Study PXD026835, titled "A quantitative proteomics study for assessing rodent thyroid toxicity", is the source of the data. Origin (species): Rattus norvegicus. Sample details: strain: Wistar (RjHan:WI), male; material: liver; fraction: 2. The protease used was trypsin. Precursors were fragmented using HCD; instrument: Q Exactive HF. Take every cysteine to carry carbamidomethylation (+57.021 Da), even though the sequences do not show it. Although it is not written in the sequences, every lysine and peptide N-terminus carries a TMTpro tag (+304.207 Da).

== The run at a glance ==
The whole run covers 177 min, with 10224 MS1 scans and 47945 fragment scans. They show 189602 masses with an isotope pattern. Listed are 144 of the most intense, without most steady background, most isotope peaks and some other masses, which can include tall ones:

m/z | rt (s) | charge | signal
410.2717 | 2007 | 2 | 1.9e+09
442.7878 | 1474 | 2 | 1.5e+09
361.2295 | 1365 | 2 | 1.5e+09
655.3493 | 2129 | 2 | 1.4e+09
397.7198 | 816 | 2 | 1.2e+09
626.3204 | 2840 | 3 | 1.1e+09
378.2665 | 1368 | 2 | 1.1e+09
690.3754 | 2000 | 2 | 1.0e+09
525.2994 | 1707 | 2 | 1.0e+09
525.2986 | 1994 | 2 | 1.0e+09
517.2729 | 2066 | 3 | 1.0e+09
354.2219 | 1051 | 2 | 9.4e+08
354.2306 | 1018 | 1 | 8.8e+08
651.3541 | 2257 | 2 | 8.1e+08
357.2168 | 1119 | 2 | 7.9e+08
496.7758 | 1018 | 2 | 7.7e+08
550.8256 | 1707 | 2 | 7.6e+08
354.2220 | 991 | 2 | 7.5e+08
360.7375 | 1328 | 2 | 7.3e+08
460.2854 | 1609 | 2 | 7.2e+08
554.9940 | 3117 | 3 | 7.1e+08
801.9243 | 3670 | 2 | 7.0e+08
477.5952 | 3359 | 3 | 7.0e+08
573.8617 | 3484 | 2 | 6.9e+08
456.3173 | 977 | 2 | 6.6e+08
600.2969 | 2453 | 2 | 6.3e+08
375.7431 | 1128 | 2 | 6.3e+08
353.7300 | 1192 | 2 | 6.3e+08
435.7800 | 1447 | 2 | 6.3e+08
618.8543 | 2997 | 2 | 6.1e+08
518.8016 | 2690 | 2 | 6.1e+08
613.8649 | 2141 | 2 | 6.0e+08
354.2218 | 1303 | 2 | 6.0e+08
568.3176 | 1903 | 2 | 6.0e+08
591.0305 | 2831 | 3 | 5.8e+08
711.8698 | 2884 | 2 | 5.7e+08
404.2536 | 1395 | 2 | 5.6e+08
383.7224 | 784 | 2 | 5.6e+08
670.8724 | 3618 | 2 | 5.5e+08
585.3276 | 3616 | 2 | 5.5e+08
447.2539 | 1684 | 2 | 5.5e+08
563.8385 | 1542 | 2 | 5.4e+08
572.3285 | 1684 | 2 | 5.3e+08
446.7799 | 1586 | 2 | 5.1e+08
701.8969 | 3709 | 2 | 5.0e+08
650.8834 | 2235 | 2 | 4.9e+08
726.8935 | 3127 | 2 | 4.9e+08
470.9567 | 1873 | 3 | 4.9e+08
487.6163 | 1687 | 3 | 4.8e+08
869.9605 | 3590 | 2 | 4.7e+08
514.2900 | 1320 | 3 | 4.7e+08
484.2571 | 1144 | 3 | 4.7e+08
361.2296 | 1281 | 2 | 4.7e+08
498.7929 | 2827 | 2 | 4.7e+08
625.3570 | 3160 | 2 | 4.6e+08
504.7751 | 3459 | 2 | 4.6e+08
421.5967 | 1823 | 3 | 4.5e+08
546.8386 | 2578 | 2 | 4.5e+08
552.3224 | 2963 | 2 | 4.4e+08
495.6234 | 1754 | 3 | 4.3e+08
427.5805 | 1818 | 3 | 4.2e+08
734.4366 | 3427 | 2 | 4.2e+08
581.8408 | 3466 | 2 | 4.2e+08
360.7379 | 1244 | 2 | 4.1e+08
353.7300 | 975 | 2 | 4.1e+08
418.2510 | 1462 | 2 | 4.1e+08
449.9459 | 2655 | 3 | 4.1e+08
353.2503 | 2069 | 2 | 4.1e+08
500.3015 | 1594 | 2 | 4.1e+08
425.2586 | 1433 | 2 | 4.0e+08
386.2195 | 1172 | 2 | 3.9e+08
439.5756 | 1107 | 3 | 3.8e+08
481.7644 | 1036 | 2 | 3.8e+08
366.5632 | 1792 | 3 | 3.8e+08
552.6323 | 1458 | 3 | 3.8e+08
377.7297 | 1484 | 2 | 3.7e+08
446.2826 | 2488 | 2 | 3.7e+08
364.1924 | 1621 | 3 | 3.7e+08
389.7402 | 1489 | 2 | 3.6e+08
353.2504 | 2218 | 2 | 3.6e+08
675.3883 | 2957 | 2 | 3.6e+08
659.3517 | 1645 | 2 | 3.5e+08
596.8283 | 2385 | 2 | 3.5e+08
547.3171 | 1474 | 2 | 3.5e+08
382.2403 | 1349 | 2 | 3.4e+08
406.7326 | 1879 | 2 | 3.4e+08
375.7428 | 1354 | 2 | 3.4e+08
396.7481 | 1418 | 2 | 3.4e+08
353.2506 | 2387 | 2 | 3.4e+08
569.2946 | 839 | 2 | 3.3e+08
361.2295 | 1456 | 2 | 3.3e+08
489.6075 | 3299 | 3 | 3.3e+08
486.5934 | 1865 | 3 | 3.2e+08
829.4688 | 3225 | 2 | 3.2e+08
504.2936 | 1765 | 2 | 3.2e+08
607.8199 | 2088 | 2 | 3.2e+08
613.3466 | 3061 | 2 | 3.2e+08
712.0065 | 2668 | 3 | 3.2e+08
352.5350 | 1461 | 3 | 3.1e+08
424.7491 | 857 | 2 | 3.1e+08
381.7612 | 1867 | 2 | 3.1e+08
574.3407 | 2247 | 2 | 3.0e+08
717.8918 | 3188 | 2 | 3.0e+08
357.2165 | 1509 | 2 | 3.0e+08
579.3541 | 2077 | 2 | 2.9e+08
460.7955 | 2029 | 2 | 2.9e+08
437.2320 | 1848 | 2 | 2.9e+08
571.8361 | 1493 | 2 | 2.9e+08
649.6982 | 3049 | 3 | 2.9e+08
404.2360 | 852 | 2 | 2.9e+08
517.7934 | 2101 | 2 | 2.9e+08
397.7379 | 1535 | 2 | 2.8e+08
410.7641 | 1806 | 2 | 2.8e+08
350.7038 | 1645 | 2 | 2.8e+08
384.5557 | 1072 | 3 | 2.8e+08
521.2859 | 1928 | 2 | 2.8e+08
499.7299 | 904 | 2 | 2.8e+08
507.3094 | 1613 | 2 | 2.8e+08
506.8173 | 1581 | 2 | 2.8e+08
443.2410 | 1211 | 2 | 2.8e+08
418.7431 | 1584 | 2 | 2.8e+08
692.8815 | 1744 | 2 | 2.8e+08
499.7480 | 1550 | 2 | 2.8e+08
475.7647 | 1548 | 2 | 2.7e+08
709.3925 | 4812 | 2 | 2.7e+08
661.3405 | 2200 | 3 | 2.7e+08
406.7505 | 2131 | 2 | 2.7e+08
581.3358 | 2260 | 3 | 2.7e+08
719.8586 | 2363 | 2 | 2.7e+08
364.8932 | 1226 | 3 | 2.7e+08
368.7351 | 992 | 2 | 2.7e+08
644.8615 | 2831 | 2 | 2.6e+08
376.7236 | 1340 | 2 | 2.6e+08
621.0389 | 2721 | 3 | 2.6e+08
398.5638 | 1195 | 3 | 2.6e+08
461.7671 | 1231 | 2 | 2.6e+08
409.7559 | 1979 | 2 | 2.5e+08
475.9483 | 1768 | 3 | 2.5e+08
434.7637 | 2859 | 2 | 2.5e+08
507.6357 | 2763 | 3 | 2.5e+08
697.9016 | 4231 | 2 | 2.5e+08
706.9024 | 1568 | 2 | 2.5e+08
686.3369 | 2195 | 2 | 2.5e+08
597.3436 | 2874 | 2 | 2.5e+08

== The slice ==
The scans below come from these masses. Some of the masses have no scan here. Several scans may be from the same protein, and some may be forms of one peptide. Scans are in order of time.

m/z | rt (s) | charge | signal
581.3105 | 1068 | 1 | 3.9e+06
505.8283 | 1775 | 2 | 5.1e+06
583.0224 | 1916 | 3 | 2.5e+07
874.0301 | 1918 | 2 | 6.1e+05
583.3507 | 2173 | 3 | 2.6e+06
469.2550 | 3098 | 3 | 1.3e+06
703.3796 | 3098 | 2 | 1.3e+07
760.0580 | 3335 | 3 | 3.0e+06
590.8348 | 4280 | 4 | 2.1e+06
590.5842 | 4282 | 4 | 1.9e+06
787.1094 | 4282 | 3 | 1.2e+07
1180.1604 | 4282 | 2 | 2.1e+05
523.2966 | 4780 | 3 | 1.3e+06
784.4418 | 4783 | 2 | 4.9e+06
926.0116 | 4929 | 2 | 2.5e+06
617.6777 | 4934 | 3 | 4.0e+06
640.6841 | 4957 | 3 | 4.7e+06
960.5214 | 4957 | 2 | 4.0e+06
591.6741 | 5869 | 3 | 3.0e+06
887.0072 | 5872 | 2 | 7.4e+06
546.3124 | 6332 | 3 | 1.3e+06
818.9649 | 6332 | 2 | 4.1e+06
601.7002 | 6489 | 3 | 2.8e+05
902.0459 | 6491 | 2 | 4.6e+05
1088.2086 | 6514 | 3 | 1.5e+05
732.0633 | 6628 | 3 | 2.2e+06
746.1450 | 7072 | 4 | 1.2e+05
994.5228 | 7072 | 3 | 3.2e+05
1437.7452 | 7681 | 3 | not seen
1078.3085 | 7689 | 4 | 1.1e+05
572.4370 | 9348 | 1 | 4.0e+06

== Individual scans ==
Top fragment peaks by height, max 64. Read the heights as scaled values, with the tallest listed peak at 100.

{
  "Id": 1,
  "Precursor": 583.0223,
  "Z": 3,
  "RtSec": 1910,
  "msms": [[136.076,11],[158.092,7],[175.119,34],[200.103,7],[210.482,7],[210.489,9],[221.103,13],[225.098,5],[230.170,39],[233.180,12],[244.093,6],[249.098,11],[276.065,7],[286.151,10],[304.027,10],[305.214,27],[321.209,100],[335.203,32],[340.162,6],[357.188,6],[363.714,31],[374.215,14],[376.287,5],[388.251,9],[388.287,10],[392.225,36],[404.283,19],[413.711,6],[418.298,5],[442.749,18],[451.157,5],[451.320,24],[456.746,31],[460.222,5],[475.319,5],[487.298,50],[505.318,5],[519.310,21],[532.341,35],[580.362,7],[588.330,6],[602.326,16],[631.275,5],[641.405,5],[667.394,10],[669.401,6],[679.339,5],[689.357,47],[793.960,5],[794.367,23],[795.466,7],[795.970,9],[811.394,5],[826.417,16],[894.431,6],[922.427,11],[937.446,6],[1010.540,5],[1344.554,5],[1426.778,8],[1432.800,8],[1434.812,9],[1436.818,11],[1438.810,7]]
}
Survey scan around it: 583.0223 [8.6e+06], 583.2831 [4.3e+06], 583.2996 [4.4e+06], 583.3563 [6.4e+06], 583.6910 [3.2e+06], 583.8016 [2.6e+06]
Fragment assignments: cleaved tag (305.21); y1 (451.32); b4²⁺ (505.32); y2 (580.36); y3 (667.39); y7 (1010.54)
Shortlist: {"KGTNASEK": "90%"}
From: Cysteine sulfinic acid decarboxylase (Csad, Q64611)

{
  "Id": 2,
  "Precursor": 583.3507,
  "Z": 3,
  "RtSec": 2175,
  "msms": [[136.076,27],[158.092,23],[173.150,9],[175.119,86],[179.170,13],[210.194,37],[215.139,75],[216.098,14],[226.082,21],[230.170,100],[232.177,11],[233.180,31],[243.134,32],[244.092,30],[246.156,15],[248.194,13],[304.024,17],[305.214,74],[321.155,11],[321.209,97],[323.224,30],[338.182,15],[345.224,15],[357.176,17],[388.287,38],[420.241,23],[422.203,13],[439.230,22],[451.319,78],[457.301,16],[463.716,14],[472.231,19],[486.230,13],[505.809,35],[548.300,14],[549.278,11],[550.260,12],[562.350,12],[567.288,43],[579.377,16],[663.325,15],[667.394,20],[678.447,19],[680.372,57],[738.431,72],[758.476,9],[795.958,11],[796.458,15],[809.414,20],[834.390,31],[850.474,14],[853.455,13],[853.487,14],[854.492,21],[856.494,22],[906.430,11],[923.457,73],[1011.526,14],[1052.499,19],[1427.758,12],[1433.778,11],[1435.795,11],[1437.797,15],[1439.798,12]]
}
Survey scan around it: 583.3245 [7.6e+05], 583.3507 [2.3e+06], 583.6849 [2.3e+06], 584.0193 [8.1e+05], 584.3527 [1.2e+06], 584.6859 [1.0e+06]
Relative to scan 1, the neutral mass is about 0.99 Da heavier. The peaks in common include that scan's y1 and y3. Moved by the same mass, divided by the ion's charge: that scan's b4²⁺ to 505.81, y7 to 1011.53.
Fragment assignments: cleaved tag (305.21); y1 (451.32); b4²⁺ (505.81); y2-H2O (562.35); y3 (667.39); y4 (738.43); y5 (853.46); y7 (1011.53)
Shortlist: {"KGTN[Deamidated]ASEK": "85%", "something unlisted": "15%"}
From: Cysteine sulfinic acid decarboxylase (Csad, Q64611)

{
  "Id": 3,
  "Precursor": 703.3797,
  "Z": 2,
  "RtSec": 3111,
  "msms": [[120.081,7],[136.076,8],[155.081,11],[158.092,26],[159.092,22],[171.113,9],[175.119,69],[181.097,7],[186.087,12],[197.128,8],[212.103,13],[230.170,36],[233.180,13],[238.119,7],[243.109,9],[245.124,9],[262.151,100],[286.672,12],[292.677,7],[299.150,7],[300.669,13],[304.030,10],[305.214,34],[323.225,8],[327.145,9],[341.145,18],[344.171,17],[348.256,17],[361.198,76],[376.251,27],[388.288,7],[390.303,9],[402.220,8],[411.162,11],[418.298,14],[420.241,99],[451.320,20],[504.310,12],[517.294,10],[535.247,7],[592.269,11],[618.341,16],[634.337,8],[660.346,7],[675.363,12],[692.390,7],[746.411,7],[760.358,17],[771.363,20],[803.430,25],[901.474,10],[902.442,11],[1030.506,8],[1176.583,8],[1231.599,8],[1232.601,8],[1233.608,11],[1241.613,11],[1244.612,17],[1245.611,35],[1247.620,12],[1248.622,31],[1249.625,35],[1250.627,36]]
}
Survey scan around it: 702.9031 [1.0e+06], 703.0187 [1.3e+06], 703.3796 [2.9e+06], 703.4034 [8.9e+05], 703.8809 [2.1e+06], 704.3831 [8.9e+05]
Fragment assignments: y1-NH3 (158.09); W immonium (159.09); y1 (175.12); QGG internal (243.11); cleaved tag (305.21); y2-NH3 (344.17); a1 (348.26); y2 (361.20); b1 (376.25); b2 (504.31); y5 (660.35); b5 (746.41); b6 (803.43); y8 (902.44); y9 (1030.51)
Shortlist: {"AQGGQGLEWR": "99%"}
From: Cysteine sulfinic acid decarboxylase (Csad, Q64611)

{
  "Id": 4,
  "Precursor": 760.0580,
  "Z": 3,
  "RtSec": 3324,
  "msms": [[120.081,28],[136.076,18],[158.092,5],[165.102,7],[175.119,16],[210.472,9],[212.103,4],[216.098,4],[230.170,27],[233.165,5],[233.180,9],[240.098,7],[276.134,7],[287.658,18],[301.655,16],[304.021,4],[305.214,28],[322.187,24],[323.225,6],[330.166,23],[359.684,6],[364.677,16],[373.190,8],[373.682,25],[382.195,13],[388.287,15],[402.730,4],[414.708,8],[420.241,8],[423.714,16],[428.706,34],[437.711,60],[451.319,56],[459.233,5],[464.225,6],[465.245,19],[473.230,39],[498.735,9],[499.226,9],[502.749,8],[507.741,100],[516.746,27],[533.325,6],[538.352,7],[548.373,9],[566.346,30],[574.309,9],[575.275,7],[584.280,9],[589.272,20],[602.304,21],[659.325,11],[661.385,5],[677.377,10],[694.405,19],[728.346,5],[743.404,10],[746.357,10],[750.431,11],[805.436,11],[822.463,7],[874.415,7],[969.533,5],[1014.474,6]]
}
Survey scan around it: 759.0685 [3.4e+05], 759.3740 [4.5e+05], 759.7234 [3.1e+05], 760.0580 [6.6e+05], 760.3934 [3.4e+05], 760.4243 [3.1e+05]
Fragment assignments: F immonium (120.08); Y immonium (136.08); SQ internal (216.10); FQ internal (276.13); b2²⁺ (301.66); cleaved tag (305.21); b3²⁺ (330.17); b4-H2O²⁺ (364.68); b4²⁺ (373.68); y4-H2O²⁺ (402.73); b5-H2O²⁺ (428.71); b5²⁺ (437.71); y1 (451.32); b6-H2O²⁺ (464.23); b1 (465.25); b6²⁺ (473.23); b7-H2O²⁺ (507.74); b7²⁺ (516.75); y2 (566.35); a2 (574.31); b8-H2O²⁺ (589.27); b2 (602.30); b3 (659.33); y3-NH3 (677.38); y3 (694.41); b4 (746.36); y4-NH3 (805.44); y4 (822.46); b5 (874.42); y5 (969.53); b7-H2O (1014.47)
Shortlist: {"CHGSQASYLFQQDK isolated at M+1": "99%"}
From: Cysteine sulfinic acid decarboxylase (Csad, Q64611)

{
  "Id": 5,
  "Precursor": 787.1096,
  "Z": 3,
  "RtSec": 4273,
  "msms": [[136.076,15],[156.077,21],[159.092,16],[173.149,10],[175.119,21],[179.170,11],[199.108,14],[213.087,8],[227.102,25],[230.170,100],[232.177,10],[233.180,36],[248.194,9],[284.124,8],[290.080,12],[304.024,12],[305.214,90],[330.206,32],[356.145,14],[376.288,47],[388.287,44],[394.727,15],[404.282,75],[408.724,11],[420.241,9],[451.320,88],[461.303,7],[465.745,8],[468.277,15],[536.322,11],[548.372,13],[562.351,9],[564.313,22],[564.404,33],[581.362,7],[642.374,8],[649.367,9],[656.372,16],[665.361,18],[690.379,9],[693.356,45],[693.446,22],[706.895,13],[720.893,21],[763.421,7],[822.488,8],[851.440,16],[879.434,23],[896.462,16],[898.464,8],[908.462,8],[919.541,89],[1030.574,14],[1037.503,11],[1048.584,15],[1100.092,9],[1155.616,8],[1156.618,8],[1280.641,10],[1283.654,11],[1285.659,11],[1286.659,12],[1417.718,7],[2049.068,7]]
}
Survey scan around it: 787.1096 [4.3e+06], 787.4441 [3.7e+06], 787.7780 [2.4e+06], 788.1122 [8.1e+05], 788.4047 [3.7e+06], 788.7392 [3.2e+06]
Fragment assignments: W immonium (159.09); EP-CO internal (199.11); EP internal (227.10); CE internal (290.08); cleaved tag (305.21); EPE internal (356.15); a1 (376.29); b1 (404.28); y1 (451.32); a2 (536.32); KE internal (562.35); b2 (564.31); y2 (564.40); b5²⁺ (656.37); a3 (665.36); b3 (693.36); y3 (693.45); b6²⁺ (720.89); y4 (822.49); a4 (851.44); b4 (879.43); b9²⁺ (898.46); CEWK internal (908.46); y5 (919.54); y6-H2O (1030.57); y6 (1048.58)
Shortlist: {"VCEWKEPEELK": "99%"}
From: Cysteine sulfinic acid decarboxylase (Csad, Q64611)

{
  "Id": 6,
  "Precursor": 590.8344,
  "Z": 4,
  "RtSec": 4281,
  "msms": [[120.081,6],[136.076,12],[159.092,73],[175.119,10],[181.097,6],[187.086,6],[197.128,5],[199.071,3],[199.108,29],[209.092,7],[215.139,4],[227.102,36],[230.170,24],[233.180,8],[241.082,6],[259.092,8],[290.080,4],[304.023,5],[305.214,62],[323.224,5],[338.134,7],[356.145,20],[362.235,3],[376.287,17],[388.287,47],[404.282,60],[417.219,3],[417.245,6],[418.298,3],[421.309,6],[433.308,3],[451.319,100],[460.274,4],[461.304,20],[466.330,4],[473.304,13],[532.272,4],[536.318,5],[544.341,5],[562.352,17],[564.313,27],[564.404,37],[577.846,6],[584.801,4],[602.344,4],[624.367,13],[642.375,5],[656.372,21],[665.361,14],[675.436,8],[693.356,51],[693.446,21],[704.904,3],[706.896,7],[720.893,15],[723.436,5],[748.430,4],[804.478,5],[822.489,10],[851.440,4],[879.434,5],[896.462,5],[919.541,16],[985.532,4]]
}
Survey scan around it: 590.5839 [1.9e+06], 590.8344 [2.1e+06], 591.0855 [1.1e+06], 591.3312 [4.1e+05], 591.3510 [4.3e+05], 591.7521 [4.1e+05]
Fragment assignments: W immonium (159.09); EP-CO internal (199.11); EP-H2O internal (209.09); EP internal (227.10); EE-H2O internal (241.08); EE internal (259.09); CE internal (290.08); cleaved tag (305.21); EPE-H2O internal (338.13); EPE internal (356.15); a1 (376.29); b1 (404.28); y1-H2O (433.31); y1 (451.32); y5²⁺ (460.27); a2 (536.32); KE-H2O internal (544.34); KE internal (562.35); b2 (564.31); y2 (564.40); b5²⁺ (656.37); a3 (665.36); y3-H2O (675.44); b3 (693.36); y3 (693.45); b6²⁺ (720.89); EWK internal (748.43); y4-H2O (804.48); y4 (822.49); a4 (851.44); b4 (879.43); y5 (919.54)
Shortlist: {"VCEWKEPEELK isolated at M+1": "99%"}
From: Cysteine sulfinic acid decarboxylase (Csad, Q64611)

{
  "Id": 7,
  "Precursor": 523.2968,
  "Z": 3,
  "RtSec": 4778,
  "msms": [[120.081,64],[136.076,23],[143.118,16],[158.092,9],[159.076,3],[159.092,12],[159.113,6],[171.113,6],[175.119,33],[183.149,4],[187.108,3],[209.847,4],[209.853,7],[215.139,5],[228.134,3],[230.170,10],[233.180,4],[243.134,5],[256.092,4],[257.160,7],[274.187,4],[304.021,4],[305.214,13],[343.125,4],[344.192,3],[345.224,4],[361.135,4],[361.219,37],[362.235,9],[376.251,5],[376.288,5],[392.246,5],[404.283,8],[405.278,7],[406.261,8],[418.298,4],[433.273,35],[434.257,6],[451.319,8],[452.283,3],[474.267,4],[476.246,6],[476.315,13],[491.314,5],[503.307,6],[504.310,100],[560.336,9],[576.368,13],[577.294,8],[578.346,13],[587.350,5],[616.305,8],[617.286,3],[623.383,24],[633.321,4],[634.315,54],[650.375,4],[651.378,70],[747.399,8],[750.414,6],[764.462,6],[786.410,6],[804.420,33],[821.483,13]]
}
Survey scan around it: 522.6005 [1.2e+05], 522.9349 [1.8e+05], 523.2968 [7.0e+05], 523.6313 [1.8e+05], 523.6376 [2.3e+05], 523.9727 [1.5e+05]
Fragment assignments: F immonium (120.08); LG-CO internal (143.12); y1-NH3 (158.09); GT internal (159.08); SV-CO internal (159.11); LG internal (171.11); y1 (175.12); SV internal (187.11); GLG internal (228.13); y2-NH3 (257.16); y2 (274.19); cleaved tag (305.21); y3-NH3 (344.19); GTDS internal (361.14); y3 (361.22); b1 (362.24); a2 (405.28); b2 (433.27); y4 (476.25); a3 (476.32); b3 (504.31); y5 (577.29); y6-H2O (616.31); y6-NH3 (617.29); a4 (623.38); y6 (634.32); b4 (651.38); y7 (747.40); b5 (764.46); y8-H2O (786.41); y8 (804.42); b6 (821.48)
Shortlist: {"GAAFLGLGTDSVR": "99%"}
From: Cysteine sulfinic acid decarboxylase (Csad, Q64611)

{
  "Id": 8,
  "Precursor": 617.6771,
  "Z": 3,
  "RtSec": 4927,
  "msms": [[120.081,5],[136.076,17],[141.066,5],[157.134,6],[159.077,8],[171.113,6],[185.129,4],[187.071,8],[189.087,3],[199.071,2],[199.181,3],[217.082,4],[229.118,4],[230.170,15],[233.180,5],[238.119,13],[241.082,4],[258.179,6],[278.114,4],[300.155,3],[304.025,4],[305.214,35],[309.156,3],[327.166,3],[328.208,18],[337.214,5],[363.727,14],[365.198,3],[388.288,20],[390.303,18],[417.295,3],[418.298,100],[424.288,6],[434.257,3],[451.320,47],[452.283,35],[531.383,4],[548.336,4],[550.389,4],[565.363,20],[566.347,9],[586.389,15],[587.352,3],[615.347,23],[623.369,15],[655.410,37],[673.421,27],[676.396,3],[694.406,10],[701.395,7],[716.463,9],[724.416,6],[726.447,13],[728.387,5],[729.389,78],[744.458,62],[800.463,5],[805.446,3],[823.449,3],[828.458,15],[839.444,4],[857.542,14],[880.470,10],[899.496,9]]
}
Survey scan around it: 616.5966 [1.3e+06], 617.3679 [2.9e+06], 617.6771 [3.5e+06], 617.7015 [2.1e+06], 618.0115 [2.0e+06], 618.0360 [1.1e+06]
Fragment assignments: F immonium (120.08); Y immonium (136.08); ALD internal (300.16); cleaved tag (305.21); a1 (424.29); y1 (451.32); b1 (452.28); y2-H2O (548.34); y2 (566.35); a2 (587.35); b2 (615.35); y3 (623.37); a3 (701.40); y4 (724.42); b3 (729.39); a4 (800.46); b4 (828.46); y5 (839.44); b5 (899.50)
Shortlist: {"FYNVALDTGDK": "99%"}
From: Cysteine sulfinic acid decarboxylase (Csad, Q64611)
Probable co-eluting peptide: LPASALLGEENK, 3+, precursor 617.37. Ions: y2 (565.36); b3 (586.39); b4 (673.42); y3 (694.41); b5 (744.46); y4 (823.45); b6 (857.54); y5 (880.47)

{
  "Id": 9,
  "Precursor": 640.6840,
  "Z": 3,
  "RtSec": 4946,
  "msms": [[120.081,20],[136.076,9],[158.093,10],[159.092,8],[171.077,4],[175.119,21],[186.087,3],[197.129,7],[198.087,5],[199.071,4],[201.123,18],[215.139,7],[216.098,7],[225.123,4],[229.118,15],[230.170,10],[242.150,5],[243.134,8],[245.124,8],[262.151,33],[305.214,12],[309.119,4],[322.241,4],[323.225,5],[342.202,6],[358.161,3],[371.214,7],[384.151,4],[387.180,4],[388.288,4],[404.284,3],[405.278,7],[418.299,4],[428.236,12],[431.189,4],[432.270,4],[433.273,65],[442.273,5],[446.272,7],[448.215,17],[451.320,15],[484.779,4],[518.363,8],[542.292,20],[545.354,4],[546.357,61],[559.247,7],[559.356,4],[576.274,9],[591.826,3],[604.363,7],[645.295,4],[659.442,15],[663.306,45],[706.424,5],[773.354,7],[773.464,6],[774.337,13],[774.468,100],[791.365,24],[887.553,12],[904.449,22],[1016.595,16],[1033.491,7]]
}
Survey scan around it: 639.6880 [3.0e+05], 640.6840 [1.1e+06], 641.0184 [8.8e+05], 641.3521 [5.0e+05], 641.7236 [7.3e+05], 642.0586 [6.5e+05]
Fragment assignments: y1-NH3 (158.09); y1 (175.12); QG internal (186.09); LD-CO internal (201.12); LE-CO internal (215.14); y4-NH3²⁺ (216.10); LE-H2O internal (225.12); LD internal (229.12); LQ internal (242.15); LE internal (243.13); y2-NH3 (245.12); y2 (262.15); cleaved tag (305.21); LLD internal (342.20); DLE internal (358.16); y7-H2O²⁺ (387.18); a1 (405.28); y4-NH3 (431.19); b1 (433.27); y4 (448.22); a2 (518.36); b2 (546.36); y5-NH3 (559.25); y5 (576.27); y6-H2O (645.30); b3 (659.44); y6 (663.31); y7-H2O (773.35); y7-NH3 (774.34); b4 (774.47); y7 (791.37); b5 (887.55); y8 (904.45); b6 (1016.60); y9 (1033.49)
Shortlist: {"QLLDLELQSQGESR": "99%"}
From: Cysteine sulfinic acid decarboxylase (Csad, Q64611)

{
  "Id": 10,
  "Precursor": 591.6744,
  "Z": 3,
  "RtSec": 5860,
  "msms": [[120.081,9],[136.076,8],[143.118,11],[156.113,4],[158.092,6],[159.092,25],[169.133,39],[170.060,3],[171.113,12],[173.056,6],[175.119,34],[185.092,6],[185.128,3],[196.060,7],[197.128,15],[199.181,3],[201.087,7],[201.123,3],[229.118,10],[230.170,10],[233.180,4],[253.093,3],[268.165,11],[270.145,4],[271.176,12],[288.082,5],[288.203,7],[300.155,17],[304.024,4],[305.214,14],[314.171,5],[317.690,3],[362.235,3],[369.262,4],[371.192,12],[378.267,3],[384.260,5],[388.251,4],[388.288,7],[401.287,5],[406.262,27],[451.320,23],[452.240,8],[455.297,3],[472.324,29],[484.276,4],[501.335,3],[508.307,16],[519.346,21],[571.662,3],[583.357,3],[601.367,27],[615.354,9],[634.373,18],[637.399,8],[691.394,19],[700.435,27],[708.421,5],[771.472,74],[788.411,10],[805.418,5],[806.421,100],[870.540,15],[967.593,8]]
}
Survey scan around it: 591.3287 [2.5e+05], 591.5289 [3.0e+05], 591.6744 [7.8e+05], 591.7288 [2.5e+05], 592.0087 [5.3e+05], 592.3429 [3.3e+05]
Fragment assignments: VA-CO internal (143.12); y1-NH3 (158.09); PV-CO internal (169.13); VA internal (171.11); DG internal (173.06); y1 (175.12); AL internal (185.13); PV internal (197.13); EA internal (201.09); LD-CO internal (201.12); LD internal (229.12); PVA internal (268.17); y2-NH3 (271.18); DGD internal (288.08); y2 (288.20); AVE internal (300.16); cleaved tag (305.21); EAL internal (314.17); AVEA internal (371.19); a1 (378.27); y3-NH3 (384.26); y3 (401.29); b1 (406.26); y4-NH3 (455.30); y4 (472.32); b2-H2O (501.34); b2 (519.35); y5-H2O (583.36); y5 (601.37); b3 (634.37); b4 (691.39); y6 (700.44); y7 (771.47); b5-H2O (788.41); b5 (806.42); y8 (870.54); y9 (967.59)
Shortlist: {"TLDGDPVAVEALLR": "99%"}
From: Cysteine sulfinic acid decarboxylase (Csad, Q64611)

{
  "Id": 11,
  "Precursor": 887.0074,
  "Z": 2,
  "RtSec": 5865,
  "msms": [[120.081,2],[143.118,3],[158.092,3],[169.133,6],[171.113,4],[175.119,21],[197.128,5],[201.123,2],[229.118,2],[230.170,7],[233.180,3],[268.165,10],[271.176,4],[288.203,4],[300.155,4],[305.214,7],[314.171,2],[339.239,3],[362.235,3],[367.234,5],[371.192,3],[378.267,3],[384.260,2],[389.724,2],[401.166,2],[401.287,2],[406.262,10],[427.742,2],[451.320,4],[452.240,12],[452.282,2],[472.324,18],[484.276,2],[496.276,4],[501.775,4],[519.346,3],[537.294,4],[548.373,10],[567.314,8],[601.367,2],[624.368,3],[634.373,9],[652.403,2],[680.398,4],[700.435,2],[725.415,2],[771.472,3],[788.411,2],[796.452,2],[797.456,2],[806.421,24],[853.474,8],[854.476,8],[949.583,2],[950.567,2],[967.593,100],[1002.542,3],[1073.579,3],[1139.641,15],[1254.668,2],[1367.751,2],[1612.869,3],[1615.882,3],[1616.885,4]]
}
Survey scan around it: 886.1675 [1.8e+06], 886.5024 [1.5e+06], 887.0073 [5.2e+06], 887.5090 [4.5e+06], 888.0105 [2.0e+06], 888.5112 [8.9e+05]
The same neutral mass as scan 10, at another charge and at about the same time. The peaks in common include scan 10's y1, y2, y3, y4, y5, y6, y7 and y9.
Fragment assignments: VA-CO internal (143.12); y1-NH3 (158.09); PV-CO internal (169.13); VA internal (171.11); y1 (175.12); PV internal (197.13); LD-CO internal (201.12); LD internal (229.12); PVA internal (268.17); y2-NH3 (271.18); y2 (288.20); AVE internal (300.16); cleaved tag (305.21); EAL internal (314.17); PVAV internal (367.23); AVEA internal (371.19); a1 (378.27); y3-NH3 (384.26); LDGD internal (401.17); y3 (401.29); b1 (406.26); y4 (472.32); PVAVE internal (496.28); b2 (519.35); PVAVEA internal (567.31); y5 (601.37); b3 (634.37); y6 (700.44); y7 (771.47); b5-H2O (788.41); b5 (806.42); y9-H2O (949.58); y9-NH3 (950.57); y9 (967.59); b7 (1002.54); b8 (1073.58); y11 (1139.64); y12 (1254.67); y13 (1367.75)
Shortlist: {"TLDGDPVAVEALLR": "99%"}
From: Cysteine sulfinic acid decarboxylase (Csad, Q64611)

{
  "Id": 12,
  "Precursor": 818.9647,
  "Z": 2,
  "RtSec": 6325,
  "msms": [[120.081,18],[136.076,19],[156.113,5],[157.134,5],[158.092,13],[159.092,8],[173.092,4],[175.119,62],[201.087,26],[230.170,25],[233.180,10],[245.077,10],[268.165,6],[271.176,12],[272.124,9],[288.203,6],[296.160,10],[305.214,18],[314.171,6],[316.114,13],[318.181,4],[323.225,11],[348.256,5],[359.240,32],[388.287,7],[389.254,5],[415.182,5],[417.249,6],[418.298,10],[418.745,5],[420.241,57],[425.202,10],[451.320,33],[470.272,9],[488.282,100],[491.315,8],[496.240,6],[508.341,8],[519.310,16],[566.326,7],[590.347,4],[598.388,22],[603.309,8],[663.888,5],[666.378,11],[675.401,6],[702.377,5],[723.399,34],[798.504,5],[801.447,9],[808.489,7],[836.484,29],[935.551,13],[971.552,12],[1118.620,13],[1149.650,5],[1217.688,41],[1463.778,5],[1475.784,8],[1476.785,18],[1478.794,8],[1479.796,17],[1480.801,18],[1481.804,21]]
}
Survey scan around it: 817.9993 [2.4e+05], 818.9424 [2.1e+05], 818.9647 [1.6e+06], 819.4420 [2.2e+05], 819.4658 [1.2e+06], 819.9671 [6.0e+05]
Fragment assignments: F immonium (120.08); y1-NH3 (158.09); EA-CO internal (173.09); y1 (175.12); EA internal (201.09); DE internal (245.08); y2-NH3 (271.18); y2 (288.20); cleaved tag (305.21); VVD internal (314.17); DEA internal (316.11); FGI internal (318.18); y3 (359.24); VDEA internal (415.18); VFGI internal (417.25); b1 (420.24); y4-H2O (470.27); y4 (488.28); a2 (491.32); b2 (519.31); y5 (603.31); b3 (666.38); y6 (702.38); b4 (723.40); y7 (801.45); a5 (808.49); b5 (836.48); b6 (935.55); y9 (971.55); y10 (1118.62); b8 (1149.65); y11 (1217.69)
Shortlist: {"DVFGIVVDEAIR": "99%"}
From: Cysteine sulfinic acid decarboxylase (Csad, Q64611)

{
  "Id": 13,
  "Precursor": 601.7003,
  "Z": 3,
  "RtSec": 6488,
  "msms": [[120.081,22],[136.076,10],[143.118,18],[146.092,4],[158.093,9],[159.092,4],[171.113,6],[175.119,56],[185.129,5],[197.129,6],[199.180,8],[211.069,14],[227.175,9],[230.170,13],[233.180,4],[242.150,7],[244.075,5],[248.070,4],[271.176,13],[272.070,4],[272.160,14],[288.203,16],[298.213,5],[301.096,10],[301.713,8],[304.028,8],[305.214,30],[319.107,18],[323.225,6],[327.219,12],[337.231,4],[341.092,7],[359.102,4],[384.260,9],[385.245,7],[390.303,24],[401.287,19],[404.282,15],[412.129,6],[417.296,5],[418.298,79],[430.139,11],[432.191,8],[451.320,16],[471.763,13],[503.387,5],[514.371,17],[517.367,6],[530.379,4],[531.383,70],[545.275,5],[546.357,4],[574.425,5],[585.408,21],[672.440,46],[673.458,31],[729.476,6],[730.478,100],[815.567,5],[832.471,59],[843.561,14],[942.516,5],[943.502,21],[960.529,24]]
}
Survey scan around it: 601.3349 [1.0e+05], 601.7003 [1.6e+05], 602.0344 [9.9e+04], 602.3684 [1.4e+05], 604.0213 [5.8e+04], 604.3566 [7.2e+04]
Fragment assignments: GL-CO internal (143.12); y1-NH3 (158.09); GL internal (171.11); y1 (175.12); LA internal (185.13); LL-CO internal (199.18); LL internal (227.18); LQ internal (242.15); CS internal (248.07); y2-NH3 (271.18); SAL internal (272.16); y2 (288.20); ALL internal (298.21); CSA-H2O internal (301.10); cleaved tag (305.21); CSA internal (319.11); y3-NH3 (384.26); SALL internal (385.25); a1 (390.30); y3 (401.29); b1 (418.30); CSAL internal (432.19); y8-H2O²⁺ (471.76); a2 (503.39); y4 (514.37); b2 (531.38); a3 (574.43); y5 (585.41); y6 (672.44); b4 (673.46); b5 (730.48); a6 (815.57); y7 (832.47); b6 (843.56); y8-H2O (942.52); y8-NH3 (943.50); y8 (960.53)
Shortlist: {"LLAAGLQCSALLLR": "99%"}
From: Cysteine sulfinic acid decarboxylase (Csad, Q64611)

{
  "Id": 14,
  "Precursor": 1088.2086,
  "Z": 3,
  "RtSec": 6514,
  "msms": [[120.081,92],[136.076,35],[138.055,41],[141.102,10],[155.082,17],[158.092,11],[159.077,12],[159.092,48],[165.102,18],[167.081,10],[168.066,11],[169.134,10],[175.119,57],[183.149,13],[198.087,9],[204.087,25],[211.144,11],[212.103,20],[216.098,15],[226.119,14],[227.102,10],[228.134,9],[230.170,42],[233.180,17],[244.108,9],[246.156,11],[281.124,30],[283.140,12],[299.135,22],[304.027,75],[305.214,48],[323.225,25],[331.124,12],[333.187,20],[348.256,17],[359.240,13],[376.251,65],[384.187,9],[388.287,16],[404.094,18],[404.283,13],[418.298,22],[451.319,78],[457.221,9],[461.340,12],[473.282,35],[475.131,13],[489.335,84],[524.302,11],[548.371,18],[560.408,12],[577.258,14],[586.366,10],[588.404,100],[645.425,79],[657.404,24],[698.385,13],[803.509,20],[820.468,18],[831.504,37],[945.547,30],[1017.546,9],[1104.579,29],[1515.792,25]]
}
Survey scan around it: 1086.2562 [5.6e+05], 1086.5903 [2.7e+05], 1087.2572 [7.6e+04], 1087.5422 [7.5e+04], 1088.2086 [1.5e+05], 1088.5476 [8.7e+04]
Fragment assignments: F immonium (120.08); Y immonium (136.08); PG internal (155.08); y1-NH3 (158.09); TG internal (159.08); W immonium (159.09); y1 (175.12); NT-H2O internal (198.09); PGG internal (212.10); NT internal (216.10); IN internal (228.13); GW internal (244.11); y2 (246.16); PGGS internal (299.14); cleaved tag (305.21); TGDG internal (331.12); a1 (348.26); y3 (359.24); b1 (376.25); VGWN internal (457.22); a2 (461.34); y4 (473.28); b2 (489.34); a3 (560.41); y5 (586.37); b3 (588.40); b4 (645.43); y6 (657.40); a5 (803.51); y7 (820.47); b5 (831.50); b6 (945.55); y9-CH4SO (1017.55); y10-CH4SO (1104.58); y15-CH4SO (1515.79)
Shortlist: {"ALVGWNTGDGVFCPGGSISNM[Oxidation]YAINLAR isolated at M+2": "50%", "ALVGWNTGDGVFCPGGSISN[Deamidated]M[Oxidation]YAINLAR isolated at M+1": "35%", "something unlisted": "15%"}
Deamidation and a 13C precursor both add about 1 Da.
From: Cysteine sulfinic acid decarboxylase (Csad, Q64611)

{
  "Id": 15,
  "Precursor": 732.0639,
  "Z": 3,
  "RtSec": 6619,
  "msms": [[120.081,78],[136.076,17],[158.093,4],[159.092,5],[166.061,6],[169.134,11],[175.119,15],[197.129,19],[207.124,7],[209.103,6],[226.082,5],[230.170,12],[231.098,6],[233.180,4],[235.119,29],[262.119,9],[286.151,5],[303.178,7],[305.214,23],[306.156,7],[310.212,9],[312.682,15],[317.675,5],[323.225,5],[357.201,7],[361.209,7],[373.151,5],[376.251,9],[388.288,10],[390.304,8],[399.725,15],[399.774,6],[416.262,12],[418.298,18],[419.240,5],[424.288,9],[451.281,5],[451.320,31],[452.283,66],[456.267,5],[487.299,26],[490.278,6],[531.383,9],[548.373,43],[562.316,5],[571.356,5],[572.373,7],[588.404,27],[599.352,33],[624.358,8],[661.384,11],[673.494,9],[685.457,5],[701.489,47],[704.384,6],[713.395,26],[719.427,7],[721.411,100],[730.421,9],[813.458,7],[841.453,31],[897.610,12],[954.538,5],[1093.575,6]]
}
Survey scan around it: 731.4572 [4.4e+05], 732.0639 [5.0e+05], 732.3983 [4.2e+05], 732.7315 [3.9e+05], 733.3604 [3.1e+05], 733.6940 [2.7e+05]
Fragment assignments: F immonium (120.08); y1-NH3 (158.09); y1 (175.12); PH-CO internal (207.12); HA internal (209.10); PH internal (235.12); FN internal (262.12); y3-NH3 (286.15); y3 (303.18); cleaved tag (305.21); PHA internal (306.16); y6²⁺ (312.68); y7²⁺ (361.21); y4 (416.26); PHAL internal (419.24); a1 (424.29); b1 (452.28); y5 (487.30); PHALA internal (490.28); a2 (571.36); b2 (599.35); y6 (624.36); y7-NH3 (704.38); b3 (713.40); y7 (721.41); a4 (813.46); b4 (841.45); b5 (954.54); y11 (1093.58)
Shortlist: {"FFNQLFSGLDPHALAGR": "99%"}
From: Cysteine sulfinic acid decarboxylase (Csad, Q64611)

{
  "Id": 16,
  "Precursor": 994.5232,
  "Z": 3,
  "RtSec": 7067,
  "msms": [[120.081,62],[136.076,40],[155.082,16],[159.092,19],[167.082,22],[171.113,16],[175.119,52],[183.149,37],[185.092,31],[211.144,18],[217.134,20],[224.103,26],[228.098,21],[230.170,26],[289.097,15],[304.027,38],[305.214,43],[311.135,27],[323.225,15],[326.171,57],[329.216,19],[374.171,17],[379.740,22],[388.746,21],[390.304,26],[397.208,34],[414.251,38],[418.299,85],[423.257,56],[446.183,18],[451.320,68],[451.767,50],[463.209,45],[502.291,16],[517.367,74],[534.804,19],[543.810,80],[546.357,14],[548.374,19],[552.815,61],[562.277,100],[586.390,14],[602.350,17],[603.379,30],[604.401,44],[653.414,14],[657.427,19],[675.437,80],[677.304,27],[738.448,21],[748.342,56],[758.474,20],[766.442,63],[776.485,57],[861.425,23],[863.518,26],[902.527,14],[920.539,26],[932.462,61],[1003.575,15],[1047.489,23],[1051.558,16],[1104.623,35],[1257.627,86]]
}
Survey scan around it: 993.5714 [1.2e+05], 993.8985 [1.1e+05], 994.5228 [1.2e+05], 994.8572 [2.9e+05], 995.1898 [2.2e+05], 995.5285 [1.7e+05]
Fragment assignments: F immonium (120.08); LG internal (171.11); y1 (175.12); PL-CO internal (183.15); PL internal (211.14); CQ internal (289.10); cleaved tag (305.21); DPL internal (326.17); a1 (390.30); PLDA internal (397.21); b1 (418.30); y3-NH3 (446.18); y3 (463.21); b2 (517.37); y4 (562.28); b3-H2O (586.39); b3 (604.40); b4-H2O (657.43); b4 (675.44); y5 (677.30); y6 (748.34); b5-H2O (758.47); b5 (776.49); y7 (861.43); b6 (863.52); b7-H2O (902.53); b7 (920.54); y8 (932.46); b8-H2O (1003.58); y9 (1047.49); b9-H2O (1104.62); y11 (1257.63)
Shortlist: {"LVSATSGTTVLGAFDPLDAIADVCQR": "99%"}
From: Cysteine sulfinic acid decarboxylase (Csad, Q64611)

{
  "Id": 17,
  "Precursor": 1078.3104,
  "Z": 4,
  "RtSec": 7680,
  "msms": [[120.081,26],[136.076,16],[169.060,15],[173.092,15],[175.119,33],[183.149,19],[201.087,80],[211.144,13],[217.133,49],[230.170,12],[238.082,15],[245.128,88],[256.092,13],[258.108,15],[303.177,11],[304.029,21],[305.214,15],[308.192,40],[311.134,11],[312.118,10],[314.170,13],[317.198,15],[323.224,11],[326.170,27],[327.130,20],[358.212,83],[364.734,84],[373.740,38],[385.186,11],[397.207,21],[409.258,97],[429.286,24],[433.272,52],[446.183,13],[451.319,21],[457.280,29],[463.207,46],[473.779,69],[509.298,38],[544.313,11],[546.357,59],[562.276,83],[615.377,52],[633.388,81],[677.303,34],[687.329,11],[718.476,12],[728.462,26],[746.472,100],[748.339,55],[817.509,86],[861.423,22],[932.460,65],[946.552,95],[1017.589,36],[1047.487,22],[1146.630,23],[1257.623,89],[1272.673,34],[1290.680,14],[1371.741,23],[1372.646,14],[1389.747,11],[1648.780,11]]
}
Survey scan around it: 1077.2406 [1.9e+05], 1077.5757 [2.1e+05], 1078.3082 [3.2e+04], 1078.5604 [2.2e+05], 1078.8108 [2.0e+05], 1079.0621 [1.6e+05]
Relative to scan 16, this peptide measures about 1328.66 Da heavier. Recurring here: scan 16's y3, y4, y5, y6, y7, y8, y9 and y11.
Fragment assignments: F immonium (120.08); AT internal (173.09); y1 (175.12); PL-CO internal (183.15); AE internal (201.09); PL internal (211.14); PF-CO internal (217.13); PF internal (245.13); AEG internal (258.11); y2 (303.18); cleaved tag (305.21); LAE internal (314.17); DPL internal (326.17); PFL internal (358.21); PLDA internal (397.21); b1 (433.27); y3-NH3 (446.18); VPFL internal (457.28); y3 (463.21); PFLVS internal (544.31); b2 (546.36); y4 (562.28); b3-H2O (615.38); b3 (633.39); y5 (677.30); a4 (718.48); b4-H2O (728.46); b4 (746.47); y6 (748.34); b5 (817.51); y7 (861.42); y8 (932.46); b6 (946.55); b7 (1017.59); y9 (1047.49); b8 (1146.63); y11 (1257.62); b10-H2O (1272.67); b10 (1290.68); b11-H2O (1371.74); y12 (1372.65); b11 (1389.75)
Shortlist: {"QISLAEAEGSVPFLVSATSGTTVLGAFDPLDAIADVCQR": "99%"}
From: Cysteine sulfinic acid decarboxylase (Csad, Q64611)

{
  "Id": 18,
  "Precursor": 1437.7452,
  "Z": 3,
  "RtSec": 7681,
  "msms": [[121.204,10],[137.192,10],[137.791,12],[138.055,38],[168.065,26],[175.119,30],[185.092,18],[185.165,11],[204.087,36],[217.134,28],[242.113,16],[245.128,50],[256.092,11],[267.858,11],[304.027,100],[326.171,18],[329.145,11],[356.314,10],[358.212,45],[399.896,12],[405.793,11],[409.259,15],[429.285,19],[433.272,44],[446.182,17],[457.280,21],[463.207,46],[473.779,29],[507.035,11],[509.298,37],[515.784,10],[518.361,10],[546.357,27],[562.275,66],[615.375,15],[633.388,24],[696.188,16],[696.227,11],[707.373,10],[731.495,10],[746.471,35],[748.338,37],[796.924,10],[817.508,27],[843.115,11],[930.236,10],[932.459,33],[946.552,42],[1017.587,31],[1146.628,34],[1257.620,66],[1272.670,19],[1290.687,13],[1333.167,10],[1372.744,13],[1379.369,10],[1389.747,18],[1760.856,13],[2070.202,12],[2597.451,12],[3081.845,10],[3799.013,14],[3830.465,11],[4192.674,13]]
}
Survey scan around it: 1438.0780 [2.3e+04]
Fragment assignments: y1 (175.12); PF-CO internal (217.13); PF internal (245.13); DPL internal (326.17); PFL internal (358.21); b1 (433.27); y3-NH3 (446.18); VPFL internal (457.28); y3 (463.21); a2 (518.36); b2 (546.36); y4 (562.28); b3-H2O (615.38); b3 (633.39); b4 (746.47); y6 (748.34); b5 (817.51); y8 (932.46); b6 (946.55); b7 (1017.59); b8 (1146.63); y11 (1257.62); b10-H2O (1272.67); b10 (1290.69); b11 (1389.75); y16 (1760.86)
Shortlist: {"QISLAEAEGSVPFLVSATSGTTVLGAFDPLDAIADVCQR isolated at M+1": "90%"}
From: Cysteine sulfinic acid decarboxylase (Csad, Q64611)

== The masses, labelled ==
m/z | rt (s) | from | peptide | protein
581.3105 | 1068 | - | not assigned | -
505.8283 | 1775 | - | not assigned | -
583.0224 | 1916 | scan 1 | KGTNASEK | Csad
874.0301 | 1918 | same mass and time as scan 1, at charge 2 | KGTNASEK | Csad
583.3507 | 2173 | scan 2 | KGTN[Deamidated]ASEK | Csad
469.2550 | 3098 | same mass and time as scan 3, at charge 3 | AQGGQGLEWR | Csad
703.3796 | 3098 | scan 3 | AQGGQGLEWR | Csad
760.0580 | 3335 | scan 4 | CHGSQASYLFQQDK isolated at M+1 | Csad
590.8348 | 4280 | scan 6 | VCEWKEPEELK isolated at M+1 | Csad
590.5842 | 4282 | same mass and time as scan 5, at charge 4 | VCEWKEPEELK | Csad
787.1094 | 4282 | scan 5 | VCEWKEPEELK | Csad
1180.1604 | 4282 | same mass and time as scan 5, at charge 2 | VCEWKEPEELK | Csad
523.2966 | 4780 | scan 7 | GAAFLGLGTDSVR | Csad
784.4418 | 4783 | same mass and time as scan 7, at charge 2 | GAAFLGLGTDSVR | Csad
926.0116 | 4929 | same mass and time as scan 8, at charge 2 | FYNVALDTGDK | Csad
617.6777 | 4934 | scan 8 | FYNVALDTGDK | Csad
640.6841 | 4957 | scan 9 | QLLDLELQSQGESR | Csad
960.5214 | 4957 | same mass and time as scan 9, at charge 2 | QLLDLELQSQGESR | Csad
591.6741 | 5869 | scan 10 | TLDGDPVAVEALLR | Csad
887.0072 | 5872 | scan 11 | TLDGDPVAVEALLR | Csad
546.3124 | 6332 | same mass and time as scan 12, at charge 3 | DVFGIVVDEAIR | Csad
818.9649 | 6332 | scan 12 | DVFGIVVDEAIR | Csad
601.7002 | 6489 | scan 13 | LLAAGLQCSALLLR | Csad
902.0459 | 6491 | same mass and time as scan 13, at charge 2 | LLAAGLQCSALLLR | Csad
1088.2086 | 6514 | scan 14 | ALVGWNTGDGVFCPGGSISNM[Oxidation]YAINLAR isolated at M+2 (uncertain) | Csad
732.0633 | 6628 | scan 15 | FFNQLFSGLDPHALAGR | Csad
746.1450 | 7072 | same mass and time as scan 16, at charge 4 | LVSATSGTTVLGAFDPLDAIADVCQR | Csad
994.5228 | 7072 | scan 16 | LVSATSGTTVLGAFDPLDAIADVCQR | Csad
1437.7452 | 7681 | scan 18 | QISLAEAEGSVPFLVSATSGTTVLGAFDPLDAIADVCQR isolated at M+1 | Csad
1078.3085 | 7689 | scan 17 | QISLAEAEGSVPFLVSATSGTTVLGAFDPLDAIADVCQR | Csad
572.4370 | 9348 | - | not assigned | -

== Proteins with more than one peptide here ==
- Scans 1, 2, 3, 4, 5, 6, 7, 8, 9, 10, 11, 12, 13, 14, 15, 16, 17 and 18: 14 peptides of Cysteine sulfinic acid decarboxylase (Csad, Q64611). These scans cover residues 9-67, 89-105, 137-164, 197-209, 227-265, 306-319, 328-352 and 371-380 of its 493 residues.